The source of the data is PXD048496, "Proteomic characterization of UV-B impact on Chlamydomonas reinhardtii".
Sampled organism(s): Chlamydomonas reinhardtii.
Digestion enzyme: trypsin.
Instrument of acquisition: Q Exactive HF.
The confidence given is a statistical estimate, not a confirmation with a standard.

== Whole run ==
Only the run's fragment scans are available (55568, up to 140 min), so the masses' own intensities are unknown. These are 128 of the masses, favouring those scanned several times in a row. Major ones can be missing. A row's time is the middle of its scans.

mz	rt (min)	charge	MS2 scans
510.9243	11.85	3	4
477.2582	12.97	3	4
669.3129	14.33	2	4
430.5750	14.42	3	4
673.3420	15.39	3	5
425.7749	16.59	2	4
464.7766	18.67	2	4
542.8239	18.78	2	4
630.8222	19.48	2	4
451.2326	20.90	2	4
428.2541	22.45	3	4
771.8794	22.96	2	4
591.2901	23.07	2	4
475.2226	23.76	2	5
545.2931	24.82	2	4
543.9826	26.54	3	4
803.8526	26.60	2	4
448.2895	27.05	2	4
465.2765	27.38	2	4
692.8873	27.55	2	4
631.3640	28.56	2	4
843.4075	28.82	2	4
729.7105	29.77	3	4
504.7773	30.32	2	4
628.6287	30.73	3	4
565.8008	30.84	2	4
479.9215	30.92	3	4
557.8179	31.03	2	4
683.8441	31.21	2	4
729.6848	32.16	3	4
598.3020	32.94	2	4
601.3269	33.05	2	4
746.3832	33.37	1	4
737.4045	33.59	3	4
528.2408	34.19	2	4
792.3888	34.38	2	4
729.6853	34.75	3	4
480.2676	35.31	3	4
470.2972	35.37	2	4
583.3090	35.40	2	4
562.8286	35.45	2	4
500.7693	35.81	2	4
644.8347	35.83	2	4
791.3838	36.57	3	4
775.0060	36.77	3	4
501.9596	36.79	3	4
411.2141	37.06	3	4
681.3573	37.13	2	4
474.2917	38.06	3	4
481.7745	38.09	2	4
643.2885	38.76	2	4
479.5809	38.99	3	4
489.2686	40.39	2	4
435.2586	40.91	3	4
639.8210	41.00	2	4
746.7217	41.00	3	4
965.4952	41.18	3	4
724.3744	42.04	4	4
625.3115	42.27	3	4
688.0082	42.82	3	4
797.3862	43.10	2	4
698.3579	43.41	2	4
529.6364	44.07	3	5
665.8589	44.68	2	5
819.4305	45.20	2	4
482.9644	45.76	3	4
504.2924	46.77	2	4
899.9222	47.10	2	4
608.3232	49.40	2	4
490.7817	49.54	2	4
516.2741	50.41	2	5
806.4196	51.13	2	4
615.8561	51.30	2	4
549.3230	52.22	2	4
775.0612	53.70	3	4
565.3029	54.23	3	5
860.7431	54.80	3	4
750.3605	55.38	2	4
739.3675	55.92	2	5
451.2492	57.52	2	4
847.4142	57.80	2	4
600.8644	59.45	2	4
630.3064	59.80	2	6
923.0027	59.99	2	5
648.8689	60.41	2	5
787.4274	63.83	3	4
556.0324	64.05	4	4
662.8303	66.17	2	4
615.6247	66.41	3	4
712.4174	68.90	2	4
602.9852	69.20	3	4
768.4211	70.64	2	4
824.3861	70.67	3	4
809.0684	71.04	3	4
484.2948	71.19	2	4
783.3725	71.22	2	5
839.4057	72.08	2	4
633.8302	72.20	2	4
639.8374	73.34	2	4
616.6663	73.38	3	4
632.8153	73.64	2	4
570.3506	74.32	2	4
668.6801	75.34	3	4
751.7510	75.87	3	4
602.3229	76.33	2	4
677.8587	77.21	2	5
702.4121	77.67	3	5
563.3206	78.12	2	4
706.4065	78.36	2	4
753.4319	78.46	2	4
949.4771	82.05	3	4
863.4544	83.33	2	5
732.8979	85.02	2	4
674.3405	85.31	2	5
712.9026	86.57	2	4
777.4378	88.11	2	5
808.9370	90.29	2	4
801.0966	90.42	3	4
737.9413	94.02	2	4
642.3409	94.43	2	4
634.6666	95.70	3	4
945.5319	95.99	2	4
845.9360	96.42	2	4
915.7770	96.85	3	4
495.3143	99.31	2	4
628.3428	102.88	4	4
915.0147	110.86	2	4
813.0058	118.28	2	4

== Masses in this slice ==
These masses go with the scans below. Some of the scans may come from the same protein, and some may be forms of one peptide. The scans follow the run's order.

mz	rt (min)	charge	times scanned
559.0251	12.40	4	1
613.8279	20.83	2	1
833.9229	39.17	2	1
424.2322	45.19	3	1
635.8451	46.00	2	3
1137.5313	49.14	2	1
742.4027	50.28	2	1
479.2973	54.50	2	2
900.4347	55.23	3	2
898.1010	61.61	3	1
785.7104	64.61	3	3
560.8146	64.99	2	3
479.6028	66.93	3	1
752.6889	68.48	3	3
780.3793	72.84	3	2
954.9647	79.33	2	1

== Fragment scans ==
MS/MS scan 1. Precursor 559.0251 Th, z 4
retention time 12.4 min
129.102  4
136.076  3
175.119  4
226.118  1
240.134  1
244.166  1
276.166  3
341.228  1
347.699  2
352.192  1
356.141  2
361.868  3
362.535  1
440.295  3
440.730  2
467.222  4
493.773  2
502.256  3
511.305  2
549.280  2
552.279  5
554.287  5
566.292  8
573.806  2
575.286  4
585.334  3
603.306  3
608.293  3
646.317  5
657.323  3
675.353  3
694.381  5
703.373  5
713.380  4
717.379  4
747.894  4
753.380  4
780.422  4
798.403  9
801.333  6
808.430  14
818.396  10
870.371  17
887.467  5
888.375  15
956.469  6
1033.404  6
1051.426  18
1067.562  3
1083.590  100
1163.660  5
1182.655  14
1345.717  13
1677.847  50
First choice: KGEEGGEGGSYVPVTQRPETR (90%)
Source protein: Intron-binding protein aquarius (CHLRE_06g300750v5, A0A2K3DR41)
Peak labels: 175.12 (y1), 276.17 (y2), 502.26 (y4), 887.47 (y7), 493.77 (y8++), 1083.59 (y9), 361.87 (y9+++), 1182.66 (y10), 1345.72 (y11), 801.33 (b9), 888.38 (b10), 1051.43 (b11), 136.08 (Imm-Y)
Apparently also in the isolation window: RIAVENDGEKVEYR (3+), giving 341.23 (b3), 440.30 (b4), 467.22 (y3), 566.29 (y4)

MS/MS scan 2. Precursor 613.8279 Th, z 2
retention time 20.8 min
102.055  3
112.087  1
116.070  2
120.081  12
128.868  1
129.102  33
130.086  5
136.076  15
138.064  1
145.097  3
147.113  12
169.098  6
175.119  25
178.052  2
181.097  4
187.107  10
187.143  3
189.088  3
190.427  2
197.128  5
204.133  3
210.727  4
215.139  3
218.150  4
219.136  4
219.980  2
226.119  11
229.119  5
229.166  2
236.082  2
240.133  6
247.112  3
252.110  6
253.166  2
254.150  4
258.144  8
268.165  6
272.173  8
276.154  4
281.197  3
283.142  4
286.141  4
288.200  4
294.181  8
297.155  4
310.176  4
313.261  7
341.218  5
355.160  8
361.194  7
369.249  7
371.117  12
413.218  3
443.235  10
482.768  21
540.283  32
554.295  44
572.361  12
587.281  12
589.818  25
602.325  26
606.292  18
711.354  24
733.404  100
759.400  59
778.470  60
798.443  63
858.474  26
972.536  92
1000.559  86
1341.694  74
First choice: no reliable match

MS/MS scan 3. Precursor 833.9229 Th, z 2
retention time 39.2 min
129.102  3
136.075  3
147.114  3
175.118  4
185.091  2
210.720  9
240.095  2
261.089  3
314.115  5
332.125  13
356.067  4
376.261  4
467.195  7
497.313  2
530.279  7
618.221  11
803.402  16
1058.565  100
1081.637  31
First choice: EMAYIPLEDEVKTK as its M+1 isotope (90%)
Source protein: ADP,ATP carrier protein (CHLRE_08g358526v5, A8JID6)
Peak labels: 147.11 (y1), 1058.57 (y9), 261.09 (b2), 332.13 (b3), 129.10 (y1-H2O), 314.12 (b3-H2O), 136.08 (Imm-Y)

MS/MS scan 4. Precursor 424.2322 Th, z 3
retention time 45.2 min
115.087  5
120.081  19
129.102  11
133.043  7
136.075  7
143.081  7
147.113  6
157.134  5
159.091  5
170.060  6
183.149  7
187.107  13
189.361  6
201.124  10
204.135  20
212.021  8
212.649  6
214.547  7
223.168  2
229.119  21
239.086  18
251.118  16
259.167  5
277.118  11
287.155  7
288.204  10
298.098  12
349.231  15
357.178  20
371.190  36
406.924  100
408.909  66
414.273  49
First choice: AAIDVIC[Carbamidomethyl]NPLGK (90%)
Source protein: ADP,ATP carrier protein (CHLRE_08g358526v5, A8JID6)
Peak labels: 147.11 (y1), 204.14 (y2), 414.27 (y4), 143.08 (b2), 371.19 (b4), 129.10 (y1-H2O), 187.11 (y2-NH3), 115.09 (a2), 133.04 (Imm-C(cam))

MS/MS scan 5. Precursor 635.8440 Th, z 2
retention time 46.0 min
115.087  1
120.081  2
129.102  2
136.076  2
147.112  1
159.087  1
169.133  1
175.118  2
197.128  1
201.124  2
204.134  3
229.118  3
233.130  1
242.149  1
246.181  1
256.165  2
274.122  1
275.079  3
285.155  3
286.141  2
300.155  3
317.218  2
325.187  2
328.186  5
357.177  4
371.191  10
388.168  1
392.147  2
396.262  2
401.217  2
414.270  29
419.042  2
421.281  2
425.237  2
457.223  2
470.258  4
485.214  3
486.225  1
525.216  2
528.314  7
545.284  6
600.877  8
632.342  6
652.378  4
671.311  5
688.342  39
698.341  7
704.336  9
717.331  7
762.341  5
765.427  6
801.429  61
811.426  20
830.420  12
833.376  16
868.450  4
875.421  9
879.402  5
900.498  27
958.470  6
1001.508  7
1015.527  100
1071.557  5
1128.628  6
The same neutral mass as scan 4, at another charge. Recurring here: that scan's b4, y1, y2 and y4.
First choice: AAIDVIC[Carbamidomethyl]NPLGK (99%)
Source protein: ADP,ATP carrier protein (CHLRE_08g358526v5, A8JID6)
Peak labels: 147.11 (y1), 204.13 (y2), 317.22 (y3), 414.27 (y4), 528.31 (y5), 688.34 (y6), 801.43 (y7), 401.22 (y7++), 900.50 (y8), 1015.53 (y9), 256.17 (b3), 371.19 (b4), 470.26 (b5), 129.10 (y1-H2O), 396.26 (y4-H2O), 671.31 (y6-NH3), 115.09 (a2), 201.12 (internal-ID-CO), 229.12 (internal-ID), 274.12 (internal-IC[Carbamidomethyl]), 275.08 (internal-C[Carbamidomethyl]N), 300.16 (internal-AID), 325.19 (internal-NPL), 328.19 (internal-IDV), 388.17 (internal-IC[Carbamidomethyl]N), 485.21 (internal-IC[Carbamidomethyl]NP)

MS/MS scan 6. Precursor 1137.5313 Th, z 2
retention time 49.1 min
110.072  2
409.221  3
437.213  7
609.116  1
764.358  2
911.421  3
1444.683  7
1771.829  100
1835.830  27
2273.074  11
First choice: DALHPTEFC[Carbamidomethyl]QNLLEQM[Oxidation]GPR as its M+2 isotope (60%)
Source protein: ADP,ATP carrier protein (CHLRE_08g358526v5, A8JID6), if the peptide is right
Peak labels: 1835.83 (y15), 437.21 (b4), 764.36 (b7), 911.42 (b8), 409.22 (a4), 110.07 (Imm-H)

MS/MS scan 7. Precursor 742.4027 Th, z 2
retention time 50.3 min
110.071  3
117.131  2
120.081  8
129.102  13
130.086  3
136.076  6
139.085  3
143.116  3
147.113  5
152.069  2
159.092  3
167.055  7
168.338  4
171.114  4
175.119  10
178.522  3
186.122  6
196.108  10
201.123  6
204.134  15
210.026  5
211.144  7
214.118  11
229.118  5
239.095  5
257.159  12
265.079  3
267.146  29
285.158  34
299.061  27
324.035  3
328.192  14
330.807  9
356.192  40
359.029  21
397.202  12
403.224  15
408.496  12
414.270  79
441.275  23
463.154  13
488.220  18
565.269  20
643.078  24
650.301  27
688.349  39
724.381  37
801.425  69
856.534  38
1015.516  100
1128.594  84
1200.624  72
Compared with scan 4, this peptide measures about 213.12 Da heavier. Shared peaks include that scan's y1, y2 and y4. Moved by the same mass: scan 4's b2 to 356.19 (b4 here).
First choice: GK[Formyl]AAIDVIC[Carbamidomethyl]NPLGK (55%); or [Formyl]-GKAAIDVIC[Carbamidomethyl]NPLGK (35%)
Same sequence; the site is what is uncertain.
Source protein: ADP,ATP carrier protein (CHLRE_08g358526v5, A8JID6)
Peak labels, taking the likeliest candidate: 147.11 (y1), 204.13 (y2), 414.27 (y4), 688.35 (y6), 801.43 (y7), 1015.52 (y9), 214.12 (b2), 285.16 (b3), 356.19 (b4), 129.10 (y1-H2O), 130.09 (y1-NH3), 196.11 (b2-H2O), 267.15 (b3-H2O), 186.12 (a2), 257.16 (a3), 143.12 (internal-LG-CO), 171.11 (internal-LG), 201.12 (internal-ID-CO), 211.14 (internal-PL), 229.12 (internal-ID)

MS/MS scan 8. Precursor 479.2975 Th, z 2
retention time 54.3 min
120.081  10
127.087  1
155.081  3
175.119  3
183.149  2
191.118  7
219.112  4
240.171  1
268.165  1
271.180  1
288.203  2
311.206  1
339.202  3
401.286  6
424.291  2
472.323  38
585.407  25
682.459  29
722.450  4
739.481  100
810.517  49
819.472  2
First choice: FAGPIAILR (99%)
Source protein: ADP,ATP carrier protein (CHLRE_08g358526v5, A8JID6)
Peak labels: 175.12 (y1), 288.20 (y2), 401.29 (y3), 472.32 (y4), 585.41 (y5), 682.46 (y6), 739.48 (y7), 810.52 (y8), 219.11 (b2), 271.18 (y2-NH3), 722.45 (y7-NH3), 191.12 (a2), 127.09 (internal-GP-CO), 155.08 (internal-GP), 268.17 (internal-GPI), 339.20 (internal-AGPI), 120.08 (Imm-F)

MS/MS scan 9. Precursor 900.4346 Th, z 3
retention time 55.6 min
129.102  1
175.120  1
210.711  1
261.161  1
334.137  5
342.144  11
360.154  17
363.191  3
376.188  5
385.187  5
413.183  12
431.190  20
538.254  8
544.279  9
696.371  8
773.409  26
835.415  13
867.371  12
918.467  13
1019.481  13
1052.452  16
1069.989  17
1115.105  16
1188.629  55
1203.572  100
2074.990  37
First choice: [Gln->pyro-Glu]-QFTALQEETGM[Oxidation]YITGEKPANKSEK (90%)
Source protein: ADP,ATP carrier protein (CHLRE_08g358526v5, A8JID6)
Peak labels: 363.19 (y3), 773.41 (y7), 1188.63 (y11), 360.15 (b3), 431.19 (b4), 544.28 (b5), 129.10 (y1-H2O), 1069.99 (y19-NH3++), 342.14 (b3-H2O), 413.18 (b4-H2O), 1203.57 (b22-H2O++)

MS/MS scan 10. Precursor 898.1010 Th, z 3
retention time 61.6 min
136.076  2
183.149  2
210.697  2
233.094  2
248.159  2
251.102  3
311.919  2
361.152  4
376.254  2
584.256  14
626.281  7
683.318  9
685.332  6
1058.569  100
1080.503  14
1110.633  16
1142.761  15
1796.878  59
First choice: YSLFDPC[Carbamidomethyl]KEM[Oxidation]AYIPLEDEVKTK (60%)
Source protein: ADP,ATP carrier protein (CHLRE_08g358526v5, A8JID6), if the peptide is right
Peak labels: 248.16 (y2), 376.25 (y3), 1058.57 (y9), 251.10 (b2), 626.28 (b5), 233.09 (b2-H2O), 584.26 (internal-PLEDE), 683.32 (internal-PLEDEV), 136.08 (Imm-Y)

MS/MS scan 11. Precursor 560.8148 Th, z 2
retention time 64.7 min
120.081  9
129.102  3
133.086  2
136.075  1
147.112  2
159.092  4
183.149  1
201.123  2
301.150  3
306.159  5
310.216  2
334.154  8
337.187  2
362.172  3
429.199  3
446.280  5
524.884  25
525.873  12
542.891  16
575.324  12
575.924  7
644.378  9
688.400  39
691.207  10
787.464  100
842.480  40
First choice: FWVLETVAR (85%)
Source protein: Ubiquinol oxidase (CHLRE_03g172500v5, A8IEF7)
Peak labels: 446.28 (y4), 575.32 (y5), 688.40 (y6), 787.46 (y7), 334.15 (b2), 306.16 (a2), 201.12 (internal-TV), 120.08 (Imm-F), 159.09 (Imm-W)

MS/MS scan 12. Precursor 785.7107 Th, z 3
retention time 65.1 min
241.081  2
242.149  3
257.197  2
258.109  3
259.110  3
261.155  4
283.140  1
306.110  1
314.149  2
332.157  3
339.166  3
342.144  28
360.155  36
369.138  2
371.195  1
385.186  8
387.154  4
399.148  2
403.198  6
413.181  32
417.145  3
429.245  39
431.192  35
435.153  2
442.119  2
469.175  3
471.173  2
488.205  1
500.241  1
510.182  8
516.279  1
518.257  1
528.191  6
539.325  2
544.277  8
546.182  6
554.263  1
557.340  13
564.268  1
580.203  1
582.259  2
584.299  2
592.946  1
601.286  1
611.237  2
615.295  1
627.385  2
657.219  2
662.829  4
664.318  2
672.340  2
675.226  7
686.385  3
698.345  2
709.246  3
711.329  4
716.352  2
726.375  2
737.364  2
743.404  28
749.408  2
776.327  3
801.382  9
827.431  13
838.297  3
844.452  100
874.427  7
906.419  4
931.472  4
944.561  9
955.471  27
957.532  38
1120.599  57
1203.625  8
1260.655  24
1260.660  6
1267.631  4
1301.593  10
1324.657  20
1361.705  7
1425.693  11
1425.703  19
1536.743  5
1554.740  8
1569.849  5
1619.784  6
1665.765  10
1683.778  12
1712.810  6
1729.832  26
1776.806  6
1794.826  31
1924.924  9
Against scan 9, this peptide measures about 344.17 Da lighter. The peaks in common include that scan's b3, b4 and b5. Moved by the same mass: that scan's y7 to 429.25 (y4 here), y11 to 844.45 (y8 here).
First choice: [Gln->pyro-Glu]-QFTALQEETGM[Oxidation]YITGEKPANK (99%)
Source protein: ADP,ATP carrier protein (CHLRE_08g358526v5, A8JID6)
Peak labels: 261.16 (y2), 429.25 (y4), 557.34 (y5), 686.39 (y6), 743.40 (y7), 844.45 (y8), 957.53 (y9), 1120.60 (y10), 1267.63 (y11), 1324.66 (y12), 662.83 (y12++), 1425.70 (y13), 1554.74 (y14), 1683.78 (y15), 906.42 (y16++), 1924.92 (y17), 259.11 (b2), 360.16 (b3), 431.19 (b4), 544.28 (b5), 672.34 (b6), 801.38 (b7), 726.38 (y7-NH3), 827.43 (y8-NH3), 1260.66 (y12-CH4SO), 1361.71 (y13-CH4SO), 1536.74 (y14-H2O), 1619.78 (y15-CH4SO), 1665.77 (y15-H2O), 1794.83 (y16-NH3), 874.43 (y16-CH4SO++), 342.14 (b3-H2O), 413.18 (b4-H2O), 332.16 (a3), 403.20 (a4), 516.28 (a5), 242.15 (internal-LQ), 258.11 (internal-QE), 283.14 (internal-PAN), 306.11 (internal-TGM[Oxidation]), 371.20 (internal-LQE), 435.15 (internal-ETGM[Oxidation]), 469.18 (internal-TGM[Oxidation]Y)

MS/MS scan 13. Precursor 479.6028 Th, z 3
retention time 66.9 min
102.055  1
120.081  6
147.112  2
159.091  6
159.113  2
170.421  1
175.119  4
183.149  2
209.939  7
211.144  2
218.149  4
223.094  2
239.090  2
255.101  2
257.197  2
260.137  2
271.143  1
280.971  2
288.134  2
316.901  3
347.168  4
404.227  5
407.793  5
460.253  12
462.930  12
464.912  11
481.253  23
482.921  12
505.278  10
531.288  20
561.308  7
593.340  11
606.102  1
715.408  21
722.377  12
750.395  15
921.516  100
First choice: KFLGFEPITWAK (99%)
Source protein: ADP,ATP carrier protein (CHLRE_08g358526v5, A8JID6)
Peak labels: 147.11 (y1), 218.15 (y2), 404.23 (y3), 505.28 (y4), 715.41 (y6), 593.34 (b5), 722.38 (b6), 102.06 (Imm-E), 120.08 (Imm-F), 159.09 (Imm-W)

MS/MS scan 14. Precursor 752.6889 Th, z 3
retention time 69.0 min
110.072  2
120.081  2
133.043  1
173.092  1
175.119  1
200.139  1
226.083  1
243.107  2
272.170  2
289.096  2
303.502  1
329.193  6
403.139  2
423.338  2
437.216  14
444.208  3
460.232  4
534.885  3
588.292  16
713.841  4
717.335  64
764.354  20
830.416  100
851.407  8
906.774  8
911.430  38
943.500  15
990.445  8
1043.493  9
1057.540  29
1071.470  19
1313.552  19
First choice: DALHPTEFC[Carbamidomethyl]QNLLEQMGPR (99%)
Source protein: ADP,ATP carrier protein (CHLRE_08g358526v5, A8JID6)
Peak labels: 175.12 (y1), 272.17 (y2), 329.19 (y3), 460.23 (y4), 588.29 (y5), 717.34 (y6), 830.42 (y7), 943.50 (y8), 1057.54 (y9), 437.22 (b4), 764.35 (b7), 911.43 (b8), 1071.47 (b9), 1313.55 (b11), 243.11 (internal-QN), 289.10 (internal-C[Carbamidomethyl]Q), 403.14 (internal-C[Carbamidomethyl]QN), 110.07 (Imm-H), 120.08 (Imm-F), 133.04 (Imm-C(cam))

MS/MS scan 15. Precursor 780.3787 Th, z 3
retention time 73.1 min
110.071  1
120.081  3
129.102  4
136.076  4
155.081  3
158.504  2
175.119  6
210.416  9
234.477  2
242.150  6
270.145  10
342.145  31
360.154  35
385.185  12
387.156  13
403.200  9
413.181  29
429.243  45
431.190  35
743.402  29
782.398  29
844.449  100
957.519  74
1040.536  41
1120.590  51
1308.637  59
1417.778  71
Relative to scan 12, the neutral mass is about 16.00 Da lighter. Shared peaks include scan 12's b3, b4, y4, y7, y8, y9 and y10.
First choice: [Gln->pyro-Glu]-QFTALQEETGMYITGEKPANK (90%)
Source protein: ADP,ATP carrier protein (CHLRE_08g358526v5, A8JID6)
Peak labels: 429.24 (y4), 743.40 (y7), 844.45 (y8), 957.52 (y9), 1120.59 (y10), 360.15 (b3), 431.19 (b4), 129.10 (y1-H2O), 342.15 (b3-H2O), 413.18 (b4-H2O), 242.15 (internal-LQ), 120.08 (Imm-F), 136.08 (Imm-Y)

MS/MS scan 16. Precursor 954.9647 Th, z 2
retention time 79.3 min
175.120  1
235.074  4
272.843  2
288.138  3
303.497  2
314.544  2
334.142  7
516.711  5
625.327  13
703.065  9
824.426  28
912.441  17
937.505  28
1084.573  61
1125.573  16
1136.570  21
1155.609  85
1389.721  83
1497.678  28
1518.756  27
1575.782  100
First choice: M[Oxidation]SVGESFAFLAQSSYIR (99%)
Source protein: ADP,ATP carrier protein (CHLRE_08g358526v5, A8JID6)
Peak labels: 175.12 (y1), 625.33 (y5), 824.43 (y7), 937.51 (y8), 1084.57 (y9), 1155.61 (y10), 1389.72 (y12), 1518.76 (y13), 1575.78 (y14), 235.07 (b2), 334.14 (b3)

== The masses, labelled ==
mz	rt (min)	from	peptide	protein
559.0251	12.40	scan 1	KGEEGGEGGSYVPVTQRPETR	Intron-binding protein aquarius (A0A2K3DR41)
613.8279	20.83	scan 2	unknown	-
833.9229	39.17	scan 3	EMAYIPLEDEVKTK as its M+1 isotope	ADP,ATP carrier protein (A8JID6)
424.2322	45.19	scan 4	AAIDVIC[Carbamidomethyl]NPLGK	ADP,ATP carrier protein (A8JID6)
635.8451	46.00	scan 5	AAIDVIC[Carbamidomethyl]NPLGK	ADP,ATP carrier protein (A8JID6)
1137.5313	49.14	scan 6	DALHPTEFC[Carbamidomethyl]QNLLEQM[Oxidation]GPR as its M+2 isotope (uncertain)	ADP,ATP carrier protein (A8JID6), if the peptide is right
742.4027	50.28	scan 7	GK[Formyl]AAIDVIC[Carbamidomethyl]NPLGK (site uncertain)	ADP,ATP carrier protein (A8JID6)
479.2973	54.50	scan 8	FAGPIAILR	ADP,ATP carrier protein (A8JID6)
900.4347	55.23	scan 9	[Gln->pyro-Glu]-QFTALQEETGM[Oxidation]YITGEKPANKSEK	ADP,ATP carrier protein (A8JID6)
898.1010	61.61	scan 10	YSLFDPC[Carbamidomethyl]KEM[Oxidation]AYIPLEDEVKTK (uncertain)	ADP,ATP carrier protein (A8JID6), if the peptide is right
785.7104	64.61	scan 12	[Gln->pyro-Glu]-QFTALQEETGM[Oxidation]YITGEKPANK	ADP,ATP carrier protein (A8JID6)
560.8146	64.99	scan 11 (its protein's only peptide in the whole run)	FWVLETVAR	Ubiquinol oxidase (A8IEF7) (rests on one peptide)
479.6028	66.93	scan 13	KFLGFEPITWAK	ADP,ATP carrier protein (A8JID6)
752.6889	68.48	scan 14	DALHPTEFC[Carbamidomethyl]QNLLEQMGPR	ADP,ATP carrier protein (A8JID6)
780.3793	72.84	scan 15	[Gln->pyro-Glu]-QFTALQEETGMYITGEKPANK	ADP,ATP carrier protein (A8JID6)
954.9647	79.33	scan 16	M[Oxidation]SVGESFAFLAQSSYIR	ADP,ATP carrier protein (A8JID6)

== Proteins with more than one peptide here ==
- Scans 3, 4, 5, 7, 8, 9, 12, 13, 14, 15 and 16: 9 peptides of ADP,ATP carrier protein (CHLRE_08g358526v5, A8JID6). These scans cover residues 79-90, 182-209, 332-348, 480-507 and 552-575 of its 577 residues. Scans 6 and 10 may belong here too.